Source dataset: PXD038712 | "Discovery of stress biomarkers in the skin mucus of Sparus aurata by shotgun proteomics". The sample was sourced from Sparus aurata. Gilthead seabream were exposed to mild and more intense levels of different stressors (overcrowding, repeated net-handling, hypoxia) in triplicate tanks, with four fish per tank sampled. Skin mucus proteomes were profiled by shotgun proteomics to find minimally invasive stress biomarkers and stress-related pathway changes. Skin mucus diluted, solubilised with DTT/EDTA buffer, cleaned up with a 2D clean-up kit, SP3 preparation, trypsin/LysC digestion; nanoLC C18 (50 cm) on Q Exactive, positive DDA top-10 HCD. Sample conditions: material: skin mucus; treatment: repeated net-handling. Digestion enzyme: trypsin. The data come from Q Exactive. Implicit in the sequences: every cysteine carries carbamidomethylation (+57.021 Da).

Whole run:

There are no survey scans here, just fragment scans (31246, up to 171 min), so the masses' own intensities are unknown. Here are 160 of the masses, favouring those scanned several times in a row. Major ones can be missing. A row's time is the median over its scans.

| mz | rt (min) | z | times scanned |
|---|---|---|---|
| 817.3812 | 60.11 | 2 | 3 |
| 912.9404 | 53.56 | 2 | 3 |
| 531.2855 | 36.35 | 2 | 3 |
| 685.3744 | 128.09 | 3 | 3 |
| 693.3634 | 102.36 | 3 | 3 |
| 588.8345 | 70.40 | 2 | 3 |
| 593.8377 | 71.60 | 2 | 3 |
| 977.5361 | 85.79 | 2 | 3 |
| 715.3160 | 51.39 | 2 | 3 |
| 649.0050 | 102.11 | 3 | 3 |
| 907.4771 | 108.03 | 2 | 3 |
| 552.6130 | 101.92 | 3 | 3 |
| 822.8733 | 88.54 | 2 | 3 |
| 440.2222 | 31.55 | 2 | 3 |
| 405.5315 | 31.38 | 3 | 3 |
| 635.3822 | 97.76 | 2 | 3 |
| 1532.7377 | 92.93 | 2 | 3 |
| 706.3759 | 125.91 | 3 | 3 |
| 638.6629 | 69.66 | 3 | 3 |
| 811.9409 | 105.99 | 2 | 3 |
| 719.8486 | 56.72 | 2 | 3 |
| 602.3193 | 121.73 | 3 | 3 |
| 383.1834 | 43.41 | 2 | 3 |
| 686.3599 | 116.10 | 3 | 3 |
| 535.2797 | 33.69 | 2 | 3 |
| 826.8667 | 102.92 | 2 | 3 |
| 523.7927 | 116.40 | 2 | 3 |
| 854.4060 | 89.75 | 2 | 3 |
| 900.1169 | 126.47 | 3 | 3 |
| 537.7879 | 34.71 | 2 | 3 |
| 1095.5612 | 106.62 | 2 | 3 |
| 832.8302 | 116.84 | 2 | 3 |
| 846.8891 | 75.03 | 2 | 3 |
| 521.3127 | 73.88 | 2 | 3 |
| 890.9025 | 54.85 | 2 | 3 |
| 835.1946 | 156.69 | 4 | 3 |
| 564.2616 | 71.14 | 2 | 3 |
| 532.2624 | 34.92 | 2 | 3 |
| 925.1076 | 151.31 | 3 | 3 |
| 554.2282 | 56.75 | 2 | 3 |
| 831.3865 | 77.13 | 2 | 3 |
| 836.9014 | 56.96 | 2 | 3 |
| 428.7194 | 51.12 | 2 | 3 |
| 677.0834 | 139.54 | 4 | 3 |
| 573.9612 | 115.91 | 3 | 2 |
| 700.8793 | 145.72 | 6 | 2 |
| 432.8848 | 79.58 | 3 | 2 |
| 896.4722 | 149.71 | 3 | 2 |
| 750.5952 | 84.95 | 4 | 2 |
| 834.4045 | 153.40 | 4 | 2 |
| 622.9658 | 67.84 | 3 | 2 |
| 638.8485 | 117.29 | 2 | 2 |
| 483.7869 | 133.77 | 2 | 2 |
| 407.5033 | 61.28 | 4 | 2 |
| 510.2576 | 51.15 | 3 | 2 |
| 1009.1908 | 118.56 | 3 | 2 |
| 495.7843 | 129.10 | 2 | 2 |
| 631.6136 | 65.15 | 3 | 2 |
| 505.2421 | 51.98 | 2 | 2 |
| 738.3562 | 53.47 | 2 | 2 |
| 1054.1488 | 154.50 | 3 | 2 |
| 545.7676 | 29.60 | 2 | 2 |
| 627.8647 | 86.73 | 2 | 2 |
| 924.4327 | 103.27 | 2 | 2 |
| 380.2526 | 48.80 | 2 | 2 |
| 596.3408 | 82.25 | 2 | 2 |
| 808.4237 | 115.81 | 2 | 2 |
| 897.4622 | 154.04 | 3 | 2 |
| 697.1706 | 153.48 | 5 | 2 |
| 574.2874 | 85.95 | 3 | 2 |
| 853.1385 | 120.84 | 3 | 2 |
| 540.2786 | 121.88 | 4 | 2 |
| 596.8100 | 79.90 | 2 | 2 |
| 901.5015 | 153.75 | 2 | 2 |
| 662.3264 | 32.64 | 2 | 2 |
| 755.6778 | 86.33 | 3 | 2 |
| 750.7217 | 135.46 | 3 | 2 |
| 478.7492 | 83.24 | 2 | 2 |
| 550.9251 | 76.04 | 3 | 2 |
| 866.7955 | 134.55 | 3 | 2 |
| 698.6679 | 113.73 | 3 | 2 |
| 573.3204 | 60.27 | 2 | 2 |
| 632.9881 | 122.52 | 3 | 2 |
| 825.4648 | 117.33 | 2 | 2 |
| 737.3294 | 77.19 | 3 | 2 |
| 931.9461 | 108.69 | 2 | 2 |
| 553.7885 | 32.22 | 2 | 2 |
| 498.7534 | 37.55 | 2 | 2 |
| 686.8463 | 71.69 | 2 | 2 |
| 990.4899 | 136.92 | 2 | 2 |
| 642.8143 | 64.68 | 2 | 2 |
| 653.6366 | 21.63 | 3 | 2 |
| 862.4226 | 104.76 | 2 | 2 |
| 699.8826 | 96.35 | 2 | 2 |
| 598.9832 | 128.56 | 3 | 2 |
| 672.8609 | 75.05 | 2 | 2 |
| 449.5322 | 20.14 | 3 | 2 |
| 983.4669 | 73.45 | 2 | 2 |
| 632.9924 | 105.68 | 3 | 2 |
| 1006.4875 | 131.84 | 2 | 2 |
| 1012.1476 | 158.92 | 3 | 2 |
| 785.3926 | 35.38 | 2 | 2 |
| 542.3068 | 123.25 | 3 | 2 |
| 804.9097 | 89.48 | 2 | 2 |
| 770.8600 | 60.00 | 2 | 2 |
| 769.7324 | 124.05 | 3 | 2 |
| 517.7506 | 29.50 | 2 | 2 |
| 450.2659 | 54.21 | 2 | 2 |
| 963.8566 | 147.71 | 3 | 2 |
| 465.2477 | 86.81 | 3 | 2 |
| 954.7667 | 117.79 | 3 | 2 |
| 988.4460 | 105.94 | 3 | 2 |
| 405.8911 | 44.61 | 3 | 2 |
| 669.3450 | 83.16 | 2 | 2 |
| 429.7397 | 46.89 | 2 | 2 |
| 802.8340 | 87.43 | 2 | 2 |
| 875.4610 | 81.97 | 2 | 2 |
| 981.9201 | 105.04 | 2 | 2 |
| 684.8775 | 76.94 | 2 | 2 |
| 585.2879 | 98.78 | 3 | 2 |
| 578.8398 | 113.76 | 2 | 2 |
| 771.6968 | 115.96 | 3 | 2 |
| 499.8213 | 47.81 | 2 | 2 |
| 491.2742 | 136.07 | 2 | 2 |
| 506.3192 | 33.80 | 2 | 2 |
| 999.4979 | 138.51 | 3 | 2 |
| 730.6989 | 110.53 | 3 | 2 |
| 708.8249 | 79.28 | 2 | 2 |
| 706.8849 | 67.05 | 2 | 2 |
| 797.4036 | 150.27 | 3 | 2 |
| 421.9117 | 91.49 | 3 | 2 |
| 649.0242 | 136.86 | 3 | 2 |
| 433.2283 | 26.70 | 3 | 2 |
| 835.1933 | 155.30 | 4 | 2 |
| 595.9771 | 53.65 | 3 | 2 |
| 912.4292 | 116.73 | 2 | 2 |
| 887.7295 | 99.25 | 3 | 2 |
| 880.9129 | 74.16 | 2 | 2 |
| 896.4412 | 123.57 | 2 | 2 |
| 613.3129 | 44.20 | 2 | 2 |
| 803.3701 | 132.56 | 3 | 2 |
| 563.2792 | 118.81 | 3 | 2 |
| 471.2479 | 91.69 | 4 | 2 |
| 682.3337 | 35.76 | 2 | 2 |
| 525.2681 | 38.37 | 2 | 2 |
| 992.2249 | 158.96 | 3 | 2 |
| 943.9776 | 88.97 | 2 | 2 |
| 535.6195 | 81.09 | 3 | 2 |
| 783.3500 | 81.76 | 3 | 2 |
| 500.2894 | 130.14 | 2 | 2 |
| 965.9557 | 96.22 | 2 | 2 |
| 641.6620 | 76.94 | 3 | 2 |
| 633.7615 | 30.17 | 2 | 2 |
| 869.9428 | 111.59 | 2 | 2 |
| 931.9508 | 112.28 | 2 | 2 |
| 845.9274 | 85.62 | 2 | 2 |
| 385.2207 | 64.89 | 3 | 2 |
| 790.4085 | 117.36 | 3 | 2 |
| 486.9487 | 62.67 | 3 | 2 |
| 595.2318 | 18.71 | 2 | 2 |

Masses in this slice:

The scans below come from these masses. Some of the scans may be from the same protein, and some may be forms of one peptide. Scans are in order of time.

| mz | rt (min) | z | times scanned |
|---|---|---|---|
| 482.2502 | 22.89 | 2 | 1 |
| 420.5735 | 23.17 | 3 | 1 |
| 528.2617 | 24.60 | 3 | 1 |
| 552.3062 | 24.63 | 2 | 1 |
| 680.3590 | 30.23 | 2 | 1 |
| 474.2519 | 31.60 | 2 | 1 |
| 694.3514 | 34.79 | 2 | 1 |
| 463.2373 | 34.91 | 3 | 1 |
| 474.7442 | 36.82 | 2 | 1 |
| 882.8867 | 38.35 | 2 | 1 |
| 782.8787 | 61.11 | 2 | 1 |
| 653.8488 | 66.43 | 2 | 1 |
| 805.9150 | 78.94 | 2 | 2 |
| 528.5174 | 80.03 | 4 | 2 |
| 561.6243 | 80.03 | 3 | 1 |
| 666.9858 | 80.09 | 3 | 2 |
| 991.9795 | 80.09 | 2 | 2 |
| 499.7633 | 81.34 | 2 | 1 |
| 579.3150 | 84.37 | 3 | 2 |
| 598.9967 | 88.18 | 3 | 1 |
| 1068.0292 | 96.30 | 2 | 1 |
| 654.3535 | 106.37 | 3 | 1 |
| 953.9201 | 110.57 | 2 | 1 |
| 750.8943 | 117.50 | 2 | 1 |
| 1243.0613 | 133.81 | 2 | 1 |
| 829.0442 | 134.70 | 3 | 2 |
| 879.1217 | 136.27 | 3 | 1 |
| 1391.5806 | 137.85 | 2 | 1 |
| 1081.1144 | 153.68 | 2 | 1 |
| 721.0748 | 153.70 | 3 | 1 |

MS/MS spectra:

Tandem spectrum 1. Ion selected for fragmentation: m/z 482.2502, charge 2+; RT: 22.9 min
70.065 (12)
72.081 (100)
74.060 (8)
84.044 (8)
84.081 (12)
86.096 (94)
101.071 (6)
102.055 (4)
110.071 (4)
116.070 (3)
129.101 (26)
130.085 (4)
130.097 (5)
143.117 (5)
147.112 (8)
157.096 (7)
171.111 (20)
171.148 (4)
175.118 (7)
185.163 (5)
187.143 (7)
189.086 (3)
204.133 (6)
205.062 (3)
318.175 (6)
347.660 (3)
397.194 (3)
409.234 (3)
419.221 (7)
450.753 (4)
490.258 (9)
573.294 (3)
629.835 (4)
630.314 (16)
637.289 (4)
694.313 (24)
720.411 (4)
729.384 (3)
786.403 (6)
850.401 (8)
Peptide call: LGVGM(+15.99)ATNGK
Chance of being right: 99%
Close rivals: none in contention
Source protein: Im:7150988 (LOC115581205, A0A671YVP4)
Annotated peaks: 72.081 imm V | 86.096 imm L/I | 129.101 y1-H2O | 694.313 y7 | 171.111 b2 | 630.314 y7-CH4SO | 84.081 imm K-NH3 | 490.258 y5 | 850.401 y9 | 147.112 y1 | 74.060 imm T | 157.096 int(GV) | 419.221 y4 | 786.403 y9-CH4SO | 318.175 y3 | 204.133 y2 | 143.117 a2 | 130.085 y1-NH3 | 637.289 y6 | 397.194 y8²⁺ | 347.660 y7²⁺ | 573.294 y6-CH4SO | 205.062 int(GM(+15.99)) | 729.384 y8-CH4SO

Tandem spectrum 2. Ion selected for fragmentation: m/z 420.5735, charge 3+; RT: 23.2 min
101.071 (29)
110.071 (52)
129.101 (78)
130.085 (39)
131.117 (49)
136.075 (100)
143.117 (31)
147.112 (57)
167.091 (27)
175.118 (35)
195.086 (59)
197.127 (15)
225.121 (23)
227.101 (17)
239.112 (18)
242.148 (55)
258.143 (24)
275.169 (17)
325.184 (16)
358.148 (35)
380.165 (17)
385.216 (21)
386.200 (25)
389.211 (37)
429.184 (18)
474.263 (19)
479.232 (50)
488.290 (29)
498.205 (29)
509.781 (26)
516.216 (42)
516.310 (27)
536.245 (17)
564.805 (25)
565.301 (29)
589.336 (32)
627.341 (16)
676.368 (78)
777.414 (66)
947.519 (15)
Peptide call: IQAGLTSTANKR
Chance of being right: 99%
Close rivals: none in contention
Source protein: Dynactin 3 (p22) (DCTN3, A0A671VMD5)
Annotated peaks: 676.368 y6 | 777.414 y7 | 242.148 b2 | 389.211 y7²⁺ | 175.118 y1 | 589.336 y5 | 101.071 imm Q | 565.301 y11-NH3²⁺ | 488.290 y4 | 509.781 y10²⁺ | 564.805 y11-H2O²⁺ | 225.121 b2-NH3 | 474.263 y9²⁺ | 947.519 y9
Looks chimeric with: GHYASPEIQQK (3+, m/z 419.88): 147.112 y1 | 195.086 b2 | 275.169 y2 | 358.148 b3 | 429.184 b4 | 516.216 b5 | 516.310 y4

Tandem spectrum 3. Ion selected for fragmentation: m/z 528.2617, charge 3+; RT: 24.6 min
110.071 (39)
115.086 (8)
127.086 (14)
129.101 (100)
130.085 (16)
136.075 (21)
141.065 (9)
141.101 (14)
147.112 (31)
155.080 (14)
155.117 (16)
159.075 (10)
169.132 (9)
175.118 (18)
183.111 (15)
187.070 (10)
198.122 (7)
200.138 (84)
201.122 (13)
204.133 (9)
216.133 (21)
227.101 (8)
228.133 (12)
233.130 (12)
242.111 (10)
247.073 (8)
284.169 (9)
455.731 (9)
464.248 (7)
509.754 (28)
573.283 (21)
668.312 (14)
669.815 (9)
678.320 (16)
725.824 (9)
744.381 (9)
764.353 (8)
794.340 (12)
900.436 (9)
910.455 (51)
Peptide call: NIDDSKPESLEAHK
Chance of being right: 90%
Close rivals: none in contention
Source protein: Importin-11 (IPO11, A0A671TII7)
Annotated peaks: 129.101 y1-H2O | 200.138 a2 | 910.455 y8 | 110.071 imm H | 147.112 y1 | 678.320 y12²⁺ | 130.085 y1-NH3 | 228.133 b2 | 455.731 y8²⁺ | 284.169 y2

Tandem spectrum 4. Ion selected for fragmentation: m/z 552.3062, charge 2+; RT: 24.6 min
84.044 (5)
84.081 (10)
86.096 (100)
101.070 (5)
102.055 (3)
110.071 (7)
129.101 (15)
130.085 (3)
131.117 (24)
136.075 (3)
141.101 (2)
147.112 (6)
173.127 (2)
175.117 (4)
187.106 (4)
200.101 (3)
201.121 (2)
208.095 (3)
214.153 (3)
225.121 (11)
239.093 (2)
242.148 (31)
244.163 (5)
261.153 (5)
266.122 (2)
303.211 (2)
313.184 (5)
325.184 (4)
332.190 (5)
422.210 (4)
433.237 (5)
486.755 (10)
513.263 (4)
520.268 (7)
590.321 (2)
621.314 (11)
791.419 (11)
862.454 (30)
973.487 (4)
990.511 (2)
Against scan 2, this peptide measures about 156.10 Da lighter. The peaks in common include that scan's b2. Moved by the same mass: that scan's y4 to 332.190 (y3 here), y5 to 433.237 (y4 here), y6 to 520.268 (y5 here), y7 to 621.314 (y6 here), y9 to 791.419 (y8 here).
Peptide call: IQAGLTSTANK
Chance of being right: 99%
Close rivals: none in contention
Source protein: Dynactin 3 (p22) (DCTN3, A0A671VMD5)
Annotated peaks: 86.096 imm L/I | 242.148 b2 | 862.454 y9 | 129.101 y1-H2O | 225.121 b2-NH3 | 621.314 y6 | 791.419 y8 | 84.081 imm K-NH3 | 486.755 y10-H2O²⁺ | 520.268 y5 | 147.112 y1 | 261.153 y2 | 84.044 imm Q-NH3 | 332.190 y3 | 313.184 b3 | 101.070 imm Q | 433.237 y4 | 973.487 y10-NH3 | 130.085 y1-NH3 | 214.153 a2 | 200.101 int(QA) | 990.511 y10

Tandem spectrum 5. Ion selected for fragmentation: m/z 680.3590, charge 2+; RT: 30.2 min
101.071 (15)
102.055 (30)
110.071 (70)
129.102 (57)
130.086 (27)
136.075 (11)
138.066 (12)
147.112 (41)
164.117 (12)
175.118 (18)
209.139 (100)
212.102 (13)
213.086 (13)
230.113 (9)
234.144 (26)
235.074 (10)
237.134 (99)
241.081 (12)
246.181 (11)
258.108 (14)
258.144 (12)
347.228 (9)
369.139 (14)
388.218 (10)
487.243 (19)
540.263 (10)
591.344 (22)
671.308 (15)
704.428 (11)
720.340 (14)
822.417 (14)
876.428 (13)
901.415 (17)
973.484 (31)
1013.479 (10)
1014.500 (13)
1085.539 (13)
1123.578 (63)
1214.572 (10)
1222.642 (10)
Peptide call: HVSTLTESSALSK
Chance of being right: 99%
Close rivals: none in contention
Source protein: E3 UFM1-protein ligase 1 (UFL1, A0A671U920)
Annotated peaks: 209.139 a2 | 237.134 b2 | 110.071 imm H | 1123.578 y11 | 129.102 y1-H2O | 147.112 y1 | 102.055 imm E | 130.086 y1-NH3 | 234.144 y2 | 822.417 y8 | 1013.479 b10 | 1222.642 y12 | 347.228 y3

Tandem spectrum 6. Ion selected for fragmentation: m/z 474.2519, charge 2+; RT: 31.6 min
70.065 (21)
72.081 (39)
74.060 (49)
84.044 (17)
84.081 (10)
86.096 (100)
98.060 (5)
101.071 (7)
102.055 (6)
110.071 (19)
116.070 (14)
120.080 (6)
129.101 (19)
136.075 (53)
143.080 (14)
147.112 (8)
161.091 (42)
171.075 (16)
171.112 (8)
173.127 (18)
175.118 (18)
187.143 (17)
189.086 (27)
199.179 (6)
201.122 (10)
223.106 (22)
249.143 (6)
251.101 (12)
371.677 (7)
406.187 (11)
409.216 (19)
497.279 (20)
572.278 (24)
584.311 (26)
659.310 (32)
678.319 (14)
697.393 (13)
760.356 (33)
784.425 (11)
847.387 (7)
Relative to scan 1, the neutral mass is about 16.00 Da lighter. Shared peaks include scan 1's b2 and y1. Moved by the same mass: scan 1's y7 to 678.319.
Peptide call: LGVGMATNGK
Chance of being right: 90%
Close rivals: none in contention
Source protein: Im:7150988 (LOC115581205, A0A671YVP4)
Annotated peaks: 86.096 imm L/I | 74.060 imm T | 72.081 imm V | 760.356 y8-NH3 | 129.101 y1-H2O | 678.319 y7 | 84.081 imm K-NH3 | 171.112 b2 | 147.112 y1

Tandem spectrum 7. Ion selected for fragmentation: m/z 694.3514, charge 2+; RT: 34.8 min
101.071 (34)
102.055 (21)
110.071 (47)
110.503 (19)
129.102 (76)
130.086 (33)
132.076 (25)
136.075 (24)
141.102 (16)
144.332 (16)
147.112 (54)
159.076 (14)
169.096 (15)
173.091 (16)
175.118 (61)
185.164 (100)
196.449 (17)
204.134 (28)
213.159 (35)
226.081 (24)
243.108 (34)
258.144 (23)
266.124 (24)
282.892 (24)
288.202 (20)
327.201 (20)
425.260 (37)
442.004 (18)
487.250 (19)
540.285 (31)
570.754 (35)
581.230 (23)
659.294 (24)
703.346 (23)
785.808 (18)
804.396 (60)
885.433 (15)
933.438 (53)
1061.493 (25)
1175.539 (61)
Peptide call: VINQETYDHIR
Chance of being right: 99%
Close rivals: none in contention
Source protein: PYD and CARD domain containing (LOC115567534, A0A671Y314)
Annotated peaks: 185.164 a2 | 175.118 y1 | 1175.539 y9 | 804.396 y6 | 933.438 y7 | 110.071 imm H | 425.260 y3 | 213.159 b2 | 101.071 imm Q | 243.108 int(NQ) | 540.285 y4 | 1061.493 y8 | 136.075 imm Y | 703.346 y5 | 102.055 imm E | 327.201 b3 | 288.202 y2

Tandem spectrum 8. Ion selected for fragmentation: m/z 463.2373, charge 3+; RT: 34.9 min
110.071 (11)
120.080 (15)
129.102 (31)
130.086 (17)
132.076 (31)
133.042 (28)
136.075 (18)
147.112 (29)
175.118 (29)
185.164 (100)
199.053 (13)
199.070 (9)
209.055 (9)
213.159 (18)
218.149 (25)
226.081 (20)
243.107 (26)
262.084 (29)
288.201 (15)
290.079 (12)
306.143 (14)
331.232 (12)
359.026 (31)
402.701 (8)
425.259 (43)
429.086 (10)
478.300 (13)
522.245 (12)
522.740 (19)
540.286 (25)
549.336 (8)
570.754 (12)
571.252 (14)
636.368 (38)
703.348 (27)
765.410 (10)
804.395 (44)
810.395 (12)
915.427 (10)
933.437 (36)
The same neutral mass as scan 7, at another charge and at about the same time. Shared peaks include that scan's b2, y1, y2, y3, y4, y5, y6 and y7.
Peptide call: VINQETYDHIR
Chance of being right: 99%
Close rivals: none in contention
Source protein: PYD and CARD domain containing (LOC115567534, A0A671Y314)
Annotated peaks: 185.164 a2 | 804.395 y6 | 425.259 y3 | 933.437 y7 | 175.118 y1 | 703.348 y5 | 243.107 int(NQ) | 540.286 y4 | 522.740 y8-NH3²⁺ | 136.075 imm Y | 213.159 b2 | 288.201 y2 | 522.245 y8-H2O²⁺ | 110.071 imm H | 915.427 y7-H2O | 402.701 y6²⁺
Looks chimeric with: CESAFLAK (2+, m/z 463.22): 147.112 y1 | 218.149 y2 | 290.079 b2 | 331.232 y3 | 478.300 y4 | 549.336 y5 | 636.368 y6 | 765.410 y7

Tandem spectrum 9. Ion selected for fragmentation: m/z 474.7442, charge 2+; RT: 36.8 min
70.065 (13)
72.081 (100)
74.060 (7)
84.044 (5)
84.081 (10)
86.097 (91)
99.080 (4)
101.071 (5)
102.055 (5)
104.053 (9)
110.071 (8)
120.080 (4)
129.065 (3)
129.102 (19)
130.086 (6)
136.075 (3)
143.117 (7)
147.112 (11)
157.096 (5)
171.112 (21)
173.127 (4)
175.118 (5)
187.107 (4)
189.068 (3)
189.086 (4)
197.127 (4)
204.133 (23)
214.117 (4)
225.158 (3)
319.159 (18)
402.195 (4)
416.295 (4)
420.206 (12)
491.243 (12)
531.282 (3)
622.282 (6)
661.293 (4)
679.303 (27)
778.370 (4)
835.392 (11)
Relative to scan 6, this peptide measures about 0.98 Da heavier. The peaks in common include that scan's b2 and y1. Shifted by that mass: scan 6's y7 to 679.303.
Peptide call: LGVGMATN(+0.98)GK
Chance of being right: 99%
Close rivals: none in contention
Source protein: Im:7150988 (LOC115581205, A0A671YVP4)
Annotated peaks: 72.081 imm V | 86.097 imm L/I | 679.303 y7 | 204.133 y2 | 171.112 b2 | 129.102 y1-H2O | 319.159 y3 | 420.206 y4 | 491.243 y5 | 835.392 y9 | 147.112 y1 | 84.081 imm K-NH3 | 104.053 imm M | 74.060 imm T | 143.117 a2 | 130.086 y1-NH3 | 622.282 y6 | 157.096 int(GV) | 661.293 y7-H2O | 187.107 y2-NH3 | 778.370 y8 | 402.195 y4-H2O | 214.117 int(GVG) | 189.068 int(GM)

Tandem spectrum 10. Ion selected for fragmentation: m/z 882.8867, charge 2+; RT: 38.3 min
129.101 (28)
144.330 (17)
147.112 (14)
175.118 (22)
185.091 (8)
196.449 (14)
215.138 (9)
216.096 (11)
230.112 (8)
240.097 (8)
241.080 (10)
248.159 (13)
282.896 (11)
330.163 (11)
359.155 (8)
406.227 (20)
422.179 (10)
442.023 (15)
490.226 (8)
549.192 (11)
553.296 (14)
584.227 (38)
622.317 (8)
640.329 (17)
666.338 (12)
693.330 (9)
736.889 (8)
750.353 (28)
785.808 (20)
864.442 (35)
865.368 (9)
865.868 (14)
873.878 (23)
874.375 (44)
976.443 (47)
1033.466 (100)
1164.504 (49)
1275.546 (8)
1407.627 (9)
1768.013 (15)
Peptide call: QETNQMGPEGGTLCSR
Chance of being right: 99%
Close rivals: none in contention
Source protein: Ankyrin 3 (ANK3, A0A671XW42)
Annotated peaks: 1033.466 y10 | 1164.504 y11 | 976.443 y9 | 874.375 precursor-H2O²⁺+i | 584.227 b5-NH3 | 750.353 y7 | 873.878 precursor-H2O²⁺ | 175.118 y1 | 216.096 int(TN) | 422.179 y3 | 241.080 b2-NH3 | 693.330 y6 | 215.138 int(TL) | 359.155 b3 | 1275.546 y12-NH3 | 240.097 b2-H2O | 230.112 a2

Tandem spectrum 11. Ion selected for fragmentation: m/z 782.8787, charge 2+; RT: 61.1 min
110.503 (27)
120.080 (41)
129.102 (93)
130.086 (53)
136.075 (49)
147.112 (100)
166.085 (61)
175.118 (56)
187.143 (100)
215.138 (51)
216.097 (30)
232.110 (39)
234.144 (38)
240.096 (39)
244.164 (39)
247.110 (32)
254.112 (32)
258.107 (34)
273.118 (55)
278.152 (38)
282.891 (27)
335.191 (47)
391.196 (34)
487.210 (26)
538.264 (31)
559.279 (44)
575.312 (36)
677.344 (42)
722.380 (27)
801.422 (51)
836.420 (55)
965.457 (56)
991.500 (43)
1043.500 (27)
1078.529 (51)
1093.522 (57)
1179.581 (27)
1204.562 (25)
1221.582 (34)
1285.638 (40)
Peptide call: TLEQQENFTEVAR
Chance of being right: 90%
Close rivals: none in contention
Source protein: a variant or close relative of Ankyrin 3 (ANK3, A0A671XW42)
Annotated peaks: 187.143 a2 | 1093.522 y9 | 965.457 y8 | 175.118 y1 | 836.420 y7 | 215.138 b2 | 120.080 imm F | 575.312 y5 | 1221.582 y10 | 538.264 y9-H2O²⁺ | 722.380 y6 | 1204.562 y10-NH3

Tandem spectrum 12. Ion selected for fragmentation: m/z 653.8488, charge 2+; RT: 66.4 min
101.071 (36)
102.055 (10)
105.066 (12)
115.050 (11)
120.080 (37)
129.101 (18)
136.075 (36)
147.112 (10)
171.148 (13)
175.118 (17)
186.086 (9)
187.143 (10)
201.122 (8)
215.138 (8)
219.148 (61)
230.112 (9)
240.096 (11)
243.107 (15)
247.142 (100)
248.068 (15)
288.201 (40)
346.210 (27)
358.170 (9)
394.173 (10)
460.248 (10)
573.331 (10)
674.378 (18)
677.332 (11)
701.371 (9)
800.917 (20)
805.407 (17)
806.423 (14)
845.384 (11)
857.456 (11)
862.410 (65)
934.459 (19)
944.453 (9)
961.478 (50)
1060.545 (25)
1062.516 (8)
Peptide call: VFVVGQYRPAGN
Chance of being right: 99%
Close rivals: none in contention
Source protein: Im:7150988 (LOC115581205, A0A671YVP4)
Annotated peaks: 247.142 b2 | 862.410 y8 | 219.148 a2 | 961.478 y9 | 120.080 imm F | 101.071 imm Q | 136.075 imm Y | 346.210 b3 | 1060.545 y10 | 243.107 y3-H2O | 677.332 y6 | 845.384 y8-NH3 | 115.050 y1-H2O | 186.086 int(GQ) | 358.170 y4 | 944.453 y9-NH3

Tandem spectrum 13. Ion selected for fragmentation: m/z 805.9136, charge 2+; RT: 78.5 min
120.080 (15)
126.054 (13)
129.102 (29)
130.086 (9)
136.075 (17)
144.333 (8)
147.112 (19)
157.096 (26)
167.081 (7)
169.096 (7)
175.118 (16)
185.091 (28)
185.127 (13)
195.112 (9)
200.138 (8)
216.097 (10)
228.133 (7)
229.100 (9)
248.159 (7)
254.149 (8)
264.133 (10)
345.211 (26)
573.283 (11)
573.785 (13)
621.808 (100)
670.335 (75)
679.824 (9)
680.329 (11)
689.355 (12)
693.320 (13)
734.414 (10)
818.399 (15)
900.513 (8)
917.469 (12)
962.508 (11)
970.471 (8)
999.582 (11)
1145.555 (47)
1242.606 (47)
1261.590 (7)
Peptide call: LASPPPMVEGEGLASR
Chance of being right: 99%
Close rivals: none in contention
Source protein: Ankyrin 3 (ANK3, A0A671XW42)
Annotated peaks: 621.808 y12²⁺ | 670.335 y13²⁺ | 1145.555 y11 | 1242.606 y12 | 185.091 int(SP) | 157.096 int(SP-CO) | 175.118 y1 | 818.399 y8 | 185.127 b2 | 573.785 y11²⁺+i | 689.355 y7 | 917.469 y9 | 573.283 y11²⁺ | 195.112 int(PP) | 229.100 int(PM) | 254.149 b3-H2O | 167.081 int(SP-H2O)

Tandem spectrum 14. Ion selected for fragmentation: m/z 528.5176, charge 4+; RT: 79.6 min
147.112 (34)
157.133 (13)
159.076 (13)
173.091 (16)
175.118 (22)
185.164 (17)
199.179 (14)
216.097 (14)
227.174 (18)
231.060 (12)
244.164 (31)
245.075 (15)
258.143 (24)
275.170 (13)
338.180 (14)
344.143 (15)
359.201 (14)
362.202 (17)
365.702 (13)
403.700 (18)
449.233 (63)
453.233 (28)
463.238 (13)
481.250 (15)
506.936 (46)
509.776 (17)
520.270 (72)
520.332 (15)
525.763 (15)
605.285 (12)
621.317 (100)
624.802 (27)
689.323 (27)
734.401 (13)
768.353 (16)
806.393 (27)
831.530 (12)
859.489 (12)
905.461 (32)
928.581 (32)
Peptide call: KHNTPPMVLDDELTASSQK
Chance of being right: 99%
Close rivals: none in contention
Source protein: Im:7150988 (LOC115581205, A0A671YVP4)
Annotated peaks: 621.317 y6 | 520.270 y5 | 449.233 y4 | 147.112 y1 | 905.461 b8 | 453.233 b8²⁺ | 624.802 b11²⁺ | 806.393 b7 | 689.323 b12²⁺ | 258.143 y2-NH3 | 403.700 b7²⁺ | 362.202 y3 | 509.776 b9²⁺ | 173.091 y3-NH3²⁺ | 245.075 int(DE) | 344.143 int(LDD) | 481.250 b4 | 216.097 int(NT) | 338.180 b6²⁺ | 159.076 int(AS) | 275.170 y2 | 463.238 b4-H2O | 734.401 y7 | 231.060 int(DD)

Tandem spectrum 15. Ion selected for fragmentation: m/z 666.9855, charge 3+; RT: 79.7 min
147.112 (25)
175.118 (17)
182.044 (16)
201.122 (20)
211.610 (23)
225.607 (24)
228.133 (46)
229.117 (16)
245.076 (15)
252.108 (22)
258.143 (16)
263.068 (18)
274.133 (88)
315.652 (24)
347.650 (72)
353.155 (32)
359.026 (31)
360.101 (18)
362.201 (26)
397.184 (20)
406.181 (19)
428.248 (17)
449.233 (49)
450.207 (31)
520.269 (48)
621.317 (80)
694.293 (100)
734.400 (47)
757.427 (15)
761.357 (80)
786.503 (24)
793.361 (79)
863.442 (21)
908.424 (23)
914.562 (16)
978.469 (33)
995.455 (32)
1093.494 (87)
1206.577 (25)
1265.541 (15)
Relative to scan 14, the neutral mass is about 112.11 Da lighter. The peaks in common include scan 14's y1, y3, y4, y5, y6 and y7. Shifted by that mass, divided by the ion's charge: that scan's b7 to 694.293 (b6 here), b7²⁺ to 347.650 (b6²⁺ here), b8 to 793.361 (b7 here), b8²⁺ to 397.184 (b7²⁺ here).
Peptide call: HNTPPM(+15.99)VLDDELTASSQK
Chance of being right: 99%
Close rivals: none in contention
Source protein: Im:7150988 (LOC115581205, A0A671YVP4)
Annotated peaks: 694.293 b6 | 274.133 b5²⁺ | 1093.494 y10 | 621.317 y6 | 793.361 b7 | 347.650 b6²⁺ | 449.233 y4 | 520.269 y5 | 734.400 y7 | 978.469 y9 | 353.155 b3 | 450.207 b4 | 362.201 y3 | 1206.577 y11 | 147.112 y1 | 225.607 b4²⁺ | 252.108 b2 | 863.442 y8 | 201.122 int(LD-CO) | 397.184 b7²⁺ | 360.101 int(DDE) | 258.143 y2-NH3 | 229.117 int(LD) | 245.076 int(DE) | 1265.541 b11

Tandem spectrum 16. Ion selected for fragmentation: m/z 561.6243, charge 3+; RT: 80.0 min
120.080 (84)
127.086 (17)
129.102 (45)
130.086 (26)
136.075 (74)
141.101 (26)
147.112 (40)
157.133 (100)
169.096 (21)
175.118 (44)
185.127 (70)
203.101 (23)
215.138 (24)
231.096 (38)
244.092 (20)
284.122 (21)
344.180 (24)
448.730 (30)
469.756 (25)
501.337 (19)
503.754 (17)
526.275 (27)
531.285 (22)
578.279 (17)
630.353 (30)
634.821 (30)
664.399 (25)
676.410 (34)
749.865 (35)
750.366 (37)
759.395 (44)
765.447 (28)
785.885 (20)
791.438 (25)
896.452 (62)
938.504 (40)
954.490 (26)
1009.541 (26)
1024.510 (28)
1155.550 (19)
Peptide call: LATELMQHEVNLER
Chance of being right: 99%
Close rivals: none in contention
Source protein: Rho GTPase-activating protein 17 (arhgap17b, A0A671YHQ2)
Annotated peaks: 157.133 a2 | 185.127 b2 | 896.452 y7 | 175.118 y1 | 759.395 y6 | 231.096 int(TE) | 750.366 y12²⁺+i | 749.865 y12²⁺ | 634.821 y10²⁺ | 448.730 y7²⁺ | 630.353 y5 | 1024.510 y8 | 344.180 int(TEL) | 203.101 int(TE-CO) | 531.285 y4 | 1155.550 y9 | 578.279 y9²⁺ | 503.754 y8-H2O²⁺

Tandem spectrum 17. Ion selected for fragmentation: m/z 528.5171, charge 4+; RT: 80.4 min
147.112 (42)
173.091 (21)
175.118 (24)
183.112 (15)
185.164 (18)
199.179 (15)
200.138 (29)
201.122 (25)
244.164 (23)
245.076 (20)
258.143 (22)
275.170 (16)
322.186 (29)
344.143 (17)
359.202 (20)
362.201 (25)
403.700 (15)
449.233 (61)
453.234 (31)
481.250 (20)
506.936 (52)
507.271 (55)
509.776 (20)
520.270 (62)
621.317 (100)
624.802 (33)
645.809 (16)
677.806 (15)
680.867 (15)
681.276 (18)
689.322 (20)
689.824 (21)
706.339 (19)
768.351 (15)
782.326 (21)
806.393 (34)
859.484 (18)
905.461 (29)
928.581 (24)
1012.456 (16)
The same precursor as scan 14. Recurring here: scan 14's b11²⁺, b12²⁺, y1, y2, y3, y4, y5 and y6.
Peptide call: KHNTPPMVLDDELTASSQK
Chance of being right: 99%
Close rivals: none in contention
Source protein: Im:7150988 (LOC115581205, A0A671YVP4)
Annotated peaks: 621.317 y6 | 520.270 y5 | 449.233 y4 | 147.112 y1 | 806.393 b7 | 624.802 b11²⁺ | 453.234 b8²⁺ | 905.461 b8 | 362.201 y3 | 258.143 y2-NH3 | 173.091 y3-NH3²⁺ | 689.824 b12²⁺+i | 245.076 int(DE) | 481.250 b4 | 689.322 b12²⁺ | 509.776 b9²⁺ | 344.143 int(LDD) | 275.170 y2 | 403.700 b7²⁺

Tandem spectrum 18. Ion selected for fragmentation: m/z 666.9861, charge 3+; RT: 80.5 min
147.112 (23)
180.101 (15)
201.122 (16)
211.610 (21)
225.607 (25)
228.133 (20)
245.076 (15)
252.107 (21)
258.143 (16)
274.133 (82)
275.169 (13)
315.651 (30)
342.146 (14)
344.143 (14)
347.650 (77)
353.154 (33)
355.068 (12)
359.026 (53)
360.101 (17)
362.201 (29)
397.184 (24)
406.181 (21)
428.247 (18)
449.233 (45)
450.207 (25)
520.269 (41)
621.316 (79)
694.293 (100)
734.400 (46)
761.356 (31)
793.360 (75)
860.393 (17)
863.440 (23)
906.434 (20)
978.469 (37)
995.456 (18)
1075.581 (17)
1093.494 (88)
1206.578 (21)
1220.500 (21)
The same precursor as scan 15. The peaks in common include that scan's y4, y5, y6, y7, y8, y9, y10 and y11.
Peptide call: HNTPPM(+15.99)VLDDELTASSQK
Chance of being right: 99%
Close rivals: none in contention
Source protein: Im:7150988 (LOC115581205, A0A671YVP4)
Annotated peaks: 694.293 b6 | 1093.494 y10 | 274.133 b5²⁺ | 621.316 y6 | 347.650 b6²⁺ | 793.360 b7 | 734.400 y7 | 449.233 y4 | 520.269 y5 | 978.469 y9 | 353.154 b3 | 362.201 y3 | 225.607 b4²⁺ | 450.207 b4 | 397.184 b7²⁺ | 863.440 y8 | 147.112 y1 | 252.107 b2 | 1206.578 y11 | 360.101 int(DDE) | 258.143 y2-NH3 | 245.076 int(DE) | 342.146 int(PPM(+15.99)) | 344.143 int(LDD) | 275.169 y2

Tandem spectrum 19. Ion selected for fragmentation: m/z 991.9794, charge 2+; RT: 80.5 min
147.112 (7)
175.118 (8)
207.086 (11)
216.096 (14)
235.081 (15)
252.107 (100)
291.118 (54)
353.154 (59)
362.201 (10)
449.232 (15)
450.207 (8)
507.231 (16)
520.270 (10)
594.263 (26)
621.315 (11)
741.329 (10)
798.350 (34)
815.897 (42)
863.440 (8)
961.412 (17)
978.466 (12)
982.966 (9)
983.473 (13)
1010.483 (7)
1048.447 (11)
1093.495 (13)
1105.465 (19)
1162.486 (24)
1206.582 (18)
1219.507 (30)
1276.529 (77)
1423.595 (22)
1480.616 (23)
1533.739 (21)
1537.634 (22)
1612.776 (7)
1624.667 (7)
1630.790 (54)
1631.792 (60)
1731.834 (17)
Compared with scan 15, this peptide measures about 15.99 Da lighter. The peaks in common include scan 15's y3, y4, y5, y6, y8, y9, y10 and y11.
Peptide call: HNTPPMVLDDELTASSQK
Chance of being right: 99%
Close rivals: none in contention
Source protein: Im:7150988 (LOC115581205, A0A671YVP4)
Annotated peaks: 252.107 b2 | 1631.792 y15+i | 353.154 b3 | 1630.790 y15 | 815.897 y15²⁺ | 1533.739 y14 | 1206.582 y11 | 1731.834 y16 | 235.081 b2-NH3 | 449.232 y4 | 216.096 int(NT) | 1093.495 y10 | 983.473 precursor-H2O²⁺+i | 978.466 y9 | 621.315 y6 | 362.201 y3 | 520.270 y5 | 982.966 precursor-H2O²⁺ | 863.440 y8 | 450.207 b4 | 147.112 y1 | 1612.776 y15-H2O

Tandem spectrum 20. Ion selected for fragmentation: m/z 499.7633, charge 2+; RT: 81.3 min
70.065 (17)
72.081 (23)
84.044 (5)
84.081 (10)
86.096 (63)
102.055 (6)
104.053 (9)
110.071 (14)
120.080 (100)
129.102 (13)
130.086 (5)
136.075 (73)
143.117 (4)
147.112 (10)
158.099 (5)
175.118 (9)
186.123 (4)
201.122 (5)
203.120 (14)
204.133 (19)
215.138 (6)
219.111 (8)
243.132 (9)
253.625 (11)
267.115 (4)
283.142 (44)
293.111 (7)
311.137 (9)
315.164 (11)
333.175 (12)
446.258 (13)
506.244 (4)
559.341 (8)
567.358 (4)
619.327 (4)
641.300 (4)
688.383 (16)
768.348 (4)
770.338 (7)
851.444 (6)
Peptide call: FYEILEGK
Chance of being right: 99%
Close rivals: none in contention
Source protein: a variant or close relative of PYD and CARD domain containing (LOC115567534, A0A671Y314)
Annotated peaks: 120.080 imm F | 136.075 imm Y | 86.096 imm L/I | 283.142 a2 | 204.133 y2 | 688.383 y6 | 446.258 y4 | 129.102 y1-H2O | 333.175 y3 | 315.164 y3-H2O | 147.112 y1 | 84.081 imm K-NH3 | 243.132 int(EI) | 311.137 b2 | 559.341 y5 | 293.111 int(YE) | 851.444 y7 | 215.138 int(EI-CO) | 102.055 imm E | 130.086 y1-NH3 | 84.044 imm E-H2O | 186.123 y2-H2O

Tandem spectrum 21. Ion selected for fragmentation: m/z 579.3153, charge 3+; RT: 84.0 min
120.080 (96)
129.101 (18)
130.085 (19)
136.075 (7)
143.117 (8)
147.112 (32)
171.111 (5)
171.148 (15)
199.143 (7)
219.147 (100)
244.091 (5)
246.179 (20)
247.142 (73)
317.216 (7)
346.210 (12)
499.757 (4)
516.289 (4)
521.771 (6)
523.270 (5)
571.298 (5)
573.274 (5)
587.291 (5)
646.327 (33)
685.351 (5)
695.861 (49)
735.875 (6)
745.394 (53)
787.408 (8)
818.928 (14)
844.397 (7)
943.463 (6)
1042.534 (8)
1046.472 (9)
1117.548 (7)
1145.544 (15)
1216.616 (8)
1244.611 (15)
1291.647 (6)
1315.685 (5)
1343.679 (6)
Against scan 12, the neutral mass is about 429.24 Da heavier. The peaks in common include that scan's b2 and b3. Moved by the same mass: that scan's y4 to 787.408 (y8 here), y8 to 1291.647 (y12 here).
Peptide call: VFVVGQYRPAGNMAVK
Chance of being right: 99%
Close rivals: none in contention
Source protein: Im:7150988 (LOC115581205, A0A671YVP4)
Annotated peaks: 219.147 a2 | 120.080 imm F | 247.142 b2 | 745.394 y14²⁺ | 695.861 y13²⁺ | 646.327 y12²⁺ | 147.112 y1 | 246.179 y2 | 130.085 y1-NH3 | 129.101 y1-H2O | 171.148 int(VV-CO) | 818.928 y15²⁺ | 346.210 b3 | 143.117 int(AV-CO) | 787.408 y8 | 136.075 imm Y | 317.216 y3 | 199.143 int(VV) | 1291.647 y12 | 171.111 int(AV)

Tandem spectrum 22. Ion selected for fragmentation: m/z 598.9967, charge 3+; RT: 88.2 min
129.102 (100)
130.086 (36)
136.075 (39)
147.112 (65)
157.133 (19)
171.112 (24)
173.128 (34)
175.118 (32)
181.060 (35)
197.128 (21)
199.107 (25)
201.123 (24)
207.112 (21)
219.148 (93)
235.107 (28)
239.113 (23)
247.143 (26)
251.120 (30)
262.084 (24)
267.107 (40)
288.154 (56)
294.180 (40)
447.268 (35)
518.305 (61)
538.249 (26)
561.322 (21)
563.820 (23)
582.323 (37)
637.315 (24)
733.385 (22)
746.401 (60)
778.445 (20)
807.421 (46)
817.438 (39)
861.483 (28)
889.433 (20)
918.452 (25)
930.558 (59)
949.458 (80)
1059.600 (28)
Peptide call: GNTALHIASLAGQTDVVK
Chance of being right: 90%
Close rivals: none in contention
Source protein: Ankyrin 3 (ANK3, A0A671XW42)
Annotated peaks: 129.102 y1-H2O | 147.112 y1 | 746.401 y7 | 817.438 y8 | 130.086 y1-NH3 | 173.128 y3²⁺ | 561.322 y5

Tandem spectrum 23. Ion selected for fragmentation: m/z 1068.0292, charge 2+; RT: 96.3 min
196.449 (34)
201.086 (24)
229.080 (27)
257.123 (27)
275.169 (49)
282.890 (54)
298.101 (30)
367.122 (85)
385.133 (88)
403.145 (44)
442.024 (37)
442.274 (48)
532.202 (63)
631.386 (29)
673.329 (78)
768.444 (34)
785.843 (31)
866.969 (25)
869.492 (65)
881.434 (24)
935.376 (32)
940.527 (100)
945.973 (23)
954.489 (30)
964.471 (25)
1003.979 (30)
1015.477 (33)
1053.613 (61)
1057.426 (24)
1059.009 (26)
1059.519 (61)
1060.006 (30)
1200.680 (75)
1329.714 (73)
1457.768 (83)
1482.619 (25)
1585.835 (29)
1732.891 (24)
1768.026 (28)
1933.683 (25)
Peptide call: (+42.01)-ADSSFQQEFLATHNTLRK
Chance of being right: 99%
Close rivals: none in contention
Source protein: Im:7150988 (LOC115581205, A0A671YVP4)
Annotated peaks: 940.527 y8 | 385.133 b4-H2O | 1457.768 y12 | 1200.680 y10 | 1329.714 y11 | 869.492 y7 | 532.202 b5-H2O | 1053.613 y9 | 1059.519 precursor-NH3²⁺ | 403.145 b4 | 768.444 y6 | 935.376 b8 | 298.101 b3-H2O | 1585.835 y13 | 631.386 y5 | 257.123 int(QQ) | 229.080 b2 | 1059.009 precursor-H2O²⁺ | 201.086 a2 | 1732.891 y14

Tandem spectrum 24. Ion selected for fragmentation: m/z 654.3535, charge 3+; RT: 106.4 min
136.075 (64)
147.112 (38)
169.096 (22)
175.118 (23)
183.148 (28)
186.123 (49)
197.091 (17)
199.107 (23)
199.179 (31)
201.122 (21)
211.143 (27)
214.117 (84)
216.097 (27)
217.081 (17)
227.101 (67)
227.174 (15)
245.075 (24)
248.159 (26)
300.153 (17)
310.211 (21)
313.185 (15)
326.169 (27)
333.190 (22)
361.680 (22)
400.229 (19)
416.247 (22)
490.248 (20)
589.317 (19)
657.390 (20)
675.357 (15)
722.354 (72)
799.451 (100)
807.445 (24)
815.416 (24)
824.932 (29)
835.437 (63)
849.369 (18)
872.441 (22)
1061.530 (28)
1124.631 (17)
Peptide call: VNVAEVLLNHGADVNPATK
Chance of being right: 90%
Close rivals: none in contention
Source protein: a variant or close relative of Ankyrin 3 (ANK3, A0A671XW42)
Annotated peaks: 214.117 b2 | 186.123 a2 | 147.112 y1 | 824.932 y16²⁺ | 248.159 y2 | 815.416 y8 | 416.247 y4 | 872.441 y9 | 197.091 b2-NH3 | 300.153 int(VAE) | 313.185 b3 | 675.357 y13²⁺

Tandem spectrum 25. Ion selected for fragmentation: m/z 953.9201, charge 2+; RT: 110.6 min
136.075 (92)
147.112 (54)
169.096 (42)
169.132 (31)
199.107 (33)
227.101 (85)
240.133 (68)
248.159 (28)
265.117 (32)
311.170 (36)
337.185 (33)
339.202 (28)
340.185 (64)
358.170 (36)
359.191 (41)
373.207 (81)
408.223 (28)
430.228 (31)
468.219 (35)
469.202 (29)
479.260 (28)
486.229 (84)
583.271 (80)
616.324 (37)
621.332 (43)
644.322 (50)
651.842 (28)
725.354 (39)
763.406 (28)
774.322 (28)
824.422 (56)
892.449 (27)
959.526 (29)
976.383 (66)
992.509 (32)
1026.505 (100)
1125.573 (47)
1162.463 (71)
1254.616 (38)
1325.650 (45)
Peptide call: YEPELLWSDGDGDAPDK
Chance of being right: 90%
Close rivals: none in contention
Source protein: Alpha-L-fucosidase (FUCA2, A0A671WFC5)
Annotated peaks: 136.075 imm Y | 1162.463 y11 | 976.383 y10 | 340.185 int(PEL) | 147.112 y1 | 359.191 y3 | 265.117 a2 | 430.228 y4 | 774.322 y8

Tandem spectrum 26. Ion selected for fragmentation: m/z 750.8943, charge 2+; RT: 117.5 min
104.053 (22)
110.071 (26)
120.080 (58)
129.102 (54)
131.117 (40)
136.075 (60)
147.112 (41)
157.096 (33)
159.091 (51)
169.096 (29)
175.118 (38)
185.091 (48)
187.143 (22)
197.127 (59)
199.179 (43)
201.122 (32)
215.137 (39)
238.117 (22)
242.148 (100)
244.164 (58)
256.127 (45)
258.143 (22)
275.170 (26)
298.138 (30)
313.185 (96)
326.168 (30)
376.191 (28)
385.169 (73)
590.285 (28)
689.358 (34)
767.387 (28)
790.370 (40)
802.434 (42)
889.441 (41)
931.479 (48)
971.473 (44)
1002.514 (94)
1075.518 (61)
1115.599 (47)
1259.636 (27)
Peptide call: LQALWVTCDGLPK
Chance of being right: 95%
Close rivals: none in contention
Source protein: Rho GTPase-activating protein 17 (arhgap17b, A0A671YHQ2)
Annotated peaks: 242.148 b2 | 313.185 b3 | 1075.518 y9 | 244.164 y2 | 129.102 y1-H2O | 159.091 imm W | 147.112 y1 | 889.441 y8 | 790.370 y7 | 1259.636 y11
Looks chimeric with: SPAEIAELVVDNSR (2+, m/z 750.39): 175.118 y1 | 185.091 b2 | 256.127 b3 | 376.191 y3 | 385.169 b4 | 590.285 y5 | 689.358 y6 | 802.434 y7 | 931.479 y8 | 1002.514 y9 | 1115.599 y10

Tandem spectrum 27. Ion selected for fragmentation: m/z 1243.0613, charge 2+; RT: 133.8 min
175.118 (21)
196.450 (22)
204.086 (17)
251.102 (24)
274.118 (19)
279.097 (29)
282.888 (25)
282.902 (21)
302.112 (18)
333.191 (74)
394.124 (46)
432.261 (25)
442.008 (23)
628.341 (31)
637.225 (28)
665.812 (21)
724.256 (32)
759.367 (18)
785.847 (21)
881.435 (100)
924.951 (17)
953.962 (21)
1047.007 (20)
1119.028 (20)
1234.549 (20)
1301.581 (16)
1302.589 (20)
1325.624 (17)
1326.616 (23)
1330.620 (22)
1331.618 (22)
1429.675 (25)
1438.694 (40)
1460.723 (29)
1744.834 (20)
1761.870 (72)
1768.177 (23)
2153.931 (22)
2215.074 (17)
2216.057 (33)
Peptide call: DYDWGSPGFSGNTGHFTQVVWK
Chance of being right: 90%
Close rivals: none in contention
Source protein: Im:7150988 (LOC115581205, A0A671YVP4)
Annotated peaks: 881.435 y16²⁺ | 333.191 y2 | 1761.870 y16 | 394.124 b3 | 724.256 b6 | 1460.723 y13 | 279.097 b2 | 637.225 b5 | 432.261 y3 | 251.102 a2 | 1234.549 precursor-NH3²⁺ | 1744.834 y16-NH3 | 274.118 int(DW-CO) | 302.112 int(DW) | 924.951 y17²⁺

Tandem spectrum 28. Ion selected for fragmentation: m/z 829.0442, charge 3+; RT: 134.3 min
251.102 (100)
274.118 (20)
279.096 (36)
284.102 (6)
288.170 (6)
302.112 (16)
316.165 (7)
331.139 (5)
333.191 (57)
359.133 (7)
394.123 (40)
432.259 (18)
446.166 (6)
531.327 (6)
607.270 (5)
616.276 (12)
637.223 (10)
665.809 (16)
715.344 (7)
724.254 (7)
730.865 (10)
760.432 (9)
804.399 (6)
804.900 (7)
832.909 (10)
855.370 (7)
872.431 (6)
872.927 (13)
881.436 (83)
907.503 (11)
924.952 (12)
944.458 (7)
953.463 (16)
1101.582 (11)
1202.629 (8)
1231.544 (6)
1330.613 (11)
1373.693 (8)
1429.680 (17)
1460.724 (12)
The same neutral mass as scan 27, in a different charge state and at about the same time. Recurring here: that scan's b3, b5, b6, y2, y3, y13, y16²⁺ and y17²⁺.
Peptide call: DYDWGSPGFSGNTGHFTQVVWK
Chance of being right: 99%
Close rivals: none in contention
Source protein: Im:7150988 (LOC115581205, A0A671YVP4)
Annotated peaks: 251.102 a2 | 881.436 y16²⁺ | 333.191 y2 | 394.123 b3 | 279.096 b2 | 274.118 int(DW-CO) | 432.259 y3 | 953.463 y18²⁺ | 302.112 int(DW) | 872.927 y16-NH3²⁺ | 924.952 y17²⁺ | 1460.724 y13 | 907.503 y7 | 1101.582 y9 | 730.865 y13²⁺ | 637.223 b5 | 832.909 y15²⁺ | 760.432 y6 | 1373.693 y12 | 1202.629 y10 | 359.133 int(DWG) | 804.900 y14²⁺+i | 724.254 b6 | 316.165 y2-NH3 | 944.458 y18-H2O²⁺ | 531.327 y4 | 804.399 y14²⁺ | 872.431 y16-H2O²⁺ | 446.166 int(DWGS) | 331.139 int(WGS)

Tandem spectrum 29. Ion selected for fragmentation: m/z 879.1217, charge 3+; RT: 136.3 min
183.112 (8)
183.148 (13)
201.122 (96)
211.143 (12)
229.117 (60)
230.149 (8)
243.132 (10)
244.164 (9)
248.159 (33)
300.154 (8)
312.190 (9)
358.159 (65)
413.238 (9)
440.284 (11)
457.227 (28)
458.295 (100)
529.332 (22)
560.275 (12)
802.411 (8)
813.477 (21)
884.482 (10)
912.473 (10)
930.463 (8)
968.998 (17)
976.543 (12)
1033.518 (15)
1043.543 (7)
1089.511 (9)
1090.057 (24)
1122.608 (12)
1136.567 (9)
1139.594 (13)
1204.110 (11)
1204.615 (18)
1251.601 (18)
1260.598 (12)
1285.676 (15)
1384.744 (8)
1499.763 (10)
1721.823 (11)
Peptide call: DIEVLEGRPIYVDCYGNLAPLTK
Chance of being right: 99%
Close rivals: none in contention
Source protein: Ankyrin 3 (ANK3, A0A671XW42)
Annotated peaks: 458.295 y4 | 201.122 a2 | 358.159 b3 | 229.117 b2 | 248.159 y2 | 457.227 b4 | 1090.057 y19²⁺ | 529.332 y5 | 813.477 y8 | 1204.615 y21²⁺+i | 1251.601 y11 | 968.998 y17²⁺ | 1285.676 b11 | 1033.518 y18²⁺ | 1139.594 y20²⁺ | 183.148 int(PI-CO) | 1122.608 b10 | 211.143 int(PI) | 560.275 y10-NH3²⁺ | 976.543 y9 | 440.284 y4-H2O | 1204.110 y21²⁺ | 243.132 int(IE) | 884.482 a8 | 912.473 b8 | 1499.763 b13 | 312.190 int(PLT) | 1136.567 y10 | 1384.744 b12 | 300.154 int(LEG) | 230.149 y2-H2O

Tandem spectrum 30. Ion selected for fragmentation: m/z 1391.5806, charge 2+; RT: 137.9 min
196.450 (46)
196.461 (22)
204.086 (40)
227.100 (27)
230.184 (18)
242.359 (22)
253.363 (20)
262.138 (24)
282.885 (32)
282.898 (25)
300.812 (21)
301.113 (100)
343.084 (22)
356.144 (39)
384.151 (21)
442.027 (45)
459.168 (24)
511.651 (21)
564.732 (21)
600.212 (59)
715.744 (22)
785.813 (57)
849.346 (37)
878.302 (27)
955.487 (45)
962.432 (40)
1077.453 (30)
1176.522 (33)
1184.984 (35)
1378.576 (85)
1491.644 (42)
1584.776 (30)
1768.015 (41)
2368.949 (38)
Peptide call: DGQLPEEEDYDLSDVDLDDDLEKD
Chance of being right: 90%
Close rivals: none in contention
Source protein: Protein disulfide-isomerase A6 (PDIA6, A0A671WDS1)
Annotated peaks: 301.113 b3 | 1378.576 y12 | 600.212 int(PEEED) | 1491.644 y13 | 962.432 y8 | 356.144 int(PEE) | 2368.949 y20 | 849.346 y7 | 1184.984 y20²⁺ | 1176.522 y10 | 1077.453 y9 | 262.138 y2 | 459.168 int(DLDD)

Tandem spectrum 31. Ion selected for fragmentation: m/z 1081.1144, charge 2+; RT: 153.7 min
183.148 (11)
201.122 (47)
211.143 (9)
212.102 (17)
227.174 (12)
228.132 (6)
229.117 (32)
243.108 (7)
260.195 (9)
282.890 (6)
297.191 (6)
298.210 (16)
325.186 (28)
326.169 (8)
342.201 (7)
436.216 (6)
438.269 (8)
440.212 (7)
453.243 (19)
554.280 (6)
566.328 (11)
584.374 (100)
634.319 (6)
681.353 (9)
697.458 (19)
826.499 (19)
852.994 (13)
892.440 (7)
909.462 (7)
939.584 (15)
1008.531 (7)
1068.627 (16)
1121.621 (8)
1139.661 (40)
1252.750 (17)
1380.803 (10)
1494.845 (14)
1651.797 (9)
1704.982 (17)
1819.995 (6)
Peptide call: DILDPLNQLAEIEIPNILK
Chance of being right: 99%
Close rivals: none in contention
Source protein: Rho GTPase-activating protein 17 (arhgap17b, A0A671YHQ2)
Annotated peaks: 584.374 y5 | 201.122 a2 | 1139.661 y10 | 229.117 b2 | 325.186 int(PLN) | 826.499 y7 | 453.243 int(PLNQ) | 697.458 y6 | 1704.982 y15 | 212.102 int(PN) | 1252.750 y11 | 1068.627 y9 | 939.584 y8 | 1494.845 y13 | 852.994 y15²⁺ | 227.174 int(IL) | 183.148 int(PL-CO) | 566.328 int(PLNQL) | 1380.803 y12 | 211.143 int(PL) | 260.195 y2 | 326.169 int(LDP) | 438.269 int(IPNI) | 440.212 int(DPLN) | 892.440 b8-NH3 | 342.201 b3 | 243.108 int(NQ) | 909.462 b8 | 228.132 int(LN) | 554.280 b5 | 1819.995 y16

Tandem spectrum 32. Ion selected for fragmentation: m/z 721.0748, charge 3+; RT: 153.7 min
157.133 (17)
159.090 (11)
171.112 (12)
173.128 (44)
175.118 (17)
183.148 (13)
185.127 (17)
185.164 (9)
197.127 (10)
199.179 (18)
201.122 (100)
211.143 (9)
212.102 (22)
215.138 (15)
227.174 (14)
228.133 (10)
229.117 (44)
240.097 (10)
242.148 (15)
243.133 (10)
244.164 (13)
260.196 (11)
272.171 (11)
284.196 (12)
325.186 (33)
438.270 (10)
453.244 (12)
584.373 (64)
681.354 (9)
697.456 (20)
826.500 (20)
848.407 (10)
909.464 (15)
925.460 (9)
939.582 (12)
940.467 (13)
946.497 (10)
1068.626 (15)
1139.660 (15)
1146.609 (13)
The same neutral mass as scan 31, in a different charge state and at about the same time. The peaks in common include scan 31's b8, y2, y5, y6, y7, y8, y9 and y10.
Peptide call: DILDPLNQLAEIEIPNILK
Chance of being right: 99%
Close rivals: none in contention
Source protein: Rho GTPase-activating protein 17 (arhgap17b, A0A671YHQ2)
Annotated peaks: 201.122 a2 | 584.373 y5 | 229.117 b2 | 325.186 int(PLN) | 212.102 int(PN) | 826.500 y7 | 697.456 y6 | 199.179 int(IL-CO) | 157.133 int(LA-CO) | 185.127 int(LA) | 242.148 int(QL) | 1139.660 y10 | 215.138 int(EI-CO) | 909.464 b8 | 1068.626 y9 | 227.174 int(IL) | 244.164 y4²⁺ | 183.148 int(PL-CO) | 453.244 int(PLNQ) | 939.582 y8 | 260.196 y2 | 243.133 int(EI) | 228.133 int(LN) | 438.270 int(IPNI) | 211.143 int(PL)

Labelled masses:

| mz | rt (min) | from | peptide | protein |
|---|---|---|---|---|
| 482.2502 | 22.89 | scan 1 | LGVGM(+15.99)ATNGK | Im:7150988 (A0A671YVP4) |
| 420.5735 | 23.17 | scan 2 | IQAGLTSTANKR | DCTN3 |
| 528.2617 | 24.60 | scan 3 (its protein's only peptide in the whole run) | NIDDSKPESLEAHK | IPO11 (rests on one peptide) |
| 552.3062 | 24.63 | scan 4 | IQAGLTSTANK | DCTN3 |
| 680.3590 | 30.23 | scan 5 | HVSTLTESSALSK | UFL1 |
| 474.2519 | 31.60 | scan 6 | LGVGMATNGK | Im:7150988 (A0A671YVP4) |
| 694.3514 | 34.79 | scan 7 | VINQETYDHIR | PYD and CARD domain containing (A0A671Y314) |
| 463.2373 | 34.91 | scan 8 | VINQETYDHIR | PYD and CARD domain containing (A0A671Y314) |
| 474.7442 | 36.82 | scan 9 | LGVGMATN(+0.98)GK | Im:7150988 (A0A671YVP4) |
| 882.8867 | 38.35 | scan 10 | QETNQMGPEGGTLCSR | ANK3 |
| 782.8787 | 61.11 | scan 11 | TLEQQENFTEVAR | a variant or close relative of ANK3 |
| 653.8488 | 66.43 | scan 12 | VFVVGQYRPAGN | Im:7150988 (A0A671YVP4) |
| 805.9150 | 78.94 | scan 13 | LASPPPMVEGEGLASR | ANK3 |
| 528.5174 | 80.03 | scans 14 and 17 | KHNTPPMVLDDELTASSQK | Im:7150988 (A0A671YVP4) |
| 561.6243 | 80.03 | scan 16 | LATELMQHEVNLER | arhgap17b |
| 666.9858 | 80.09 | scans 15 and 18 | HNTPPM(+15.99)VLDDELTASSQK | Im:7150988 (A0A671YVP4) |
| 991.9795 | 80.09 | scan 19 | HNTPPMVLDDELTASSQK | Im:7150988 (A0A671YVP4) |
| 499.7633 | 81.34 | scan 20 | FYEILEGK | a variant or close relative of PYD and CARD domain containing (A0A671Y314) |
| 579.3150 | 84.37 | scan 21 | VFVVGQYRPAGNMAVK | Im:7150988 (A0A671YVP4) |
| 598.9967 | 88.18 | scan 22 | GNTALHIASLAGQTDVVK | ANK3 |
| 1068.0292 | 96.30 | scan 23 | (+42.01)-ADSSFQQEFLATHNTLRK | Im:7150988 (A0A671YVP4) |
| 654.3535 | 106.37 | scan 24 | VNVAEVLLNHGADVNPATK | a variant or close relative of ANK3 |
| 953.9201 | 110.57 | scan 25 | YEPELLWSDGDGDAPDK | FUCA2 |
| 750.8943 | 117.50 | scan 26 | LQALWVTCDGLPK | arhgap17b |
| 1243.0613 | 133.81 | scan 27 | DYDWGSPGFSGNTGHFTQVVWK | Im:7150988 (A0A671YVP4) |
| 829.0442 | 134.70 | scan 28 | DYDWGSPGFSGNTGHFTQVVWK | Im:7150988 (A0A671YVP4) |
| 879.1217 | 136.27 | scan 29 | DIEVLEGRPIYVDCYGNLAPLTK | ANK3 |
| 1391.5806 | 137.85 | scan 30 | DGQLPEEEDYDLSDVDLDDDLEKD | PDIA6 |
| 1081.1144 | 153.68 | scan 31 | DILDPLNQLAEIEIPNILK | arhgap17b |
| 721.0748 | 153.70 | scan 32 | DILDPLNQLAEIEIPNILK | arhgap17b |

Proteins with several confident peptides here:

- Scans 1, 6, 9, 12, 14, 15, 17, 18, 19, 21, 23, 27 and 28: 7 peptides of Im:7150988 (LOC115581205, A0A671YVP4). These scans cover residues 2-38, 86-107, 112-121 and 123-138 of its 149 residues.
- Scans 2 and 4: 2 peptides of Dynactin 3 (p22) (DCTN3, A0A671VMD5). These scans cover residues 42-53 of its 187 residues.
- Scans 7, 8 and 20: 2 peptides of PYD and CARD domain containing (LOC115567534, A0A671Y314) or of its close relatives.
- Scans 10, 11, 13, 22, 24 and 29: 6 peptides of Ankyrin 3 (ANK3, A0A671XW42) or of its close relatives.
- Scans 16, 26, 31 and 32: 3 peptides of Rho GTPase-activating protein 17 (arhgap17b, A0A671YHQ2). These scans cover residues 105-137 and 355-367 of its 810 residues.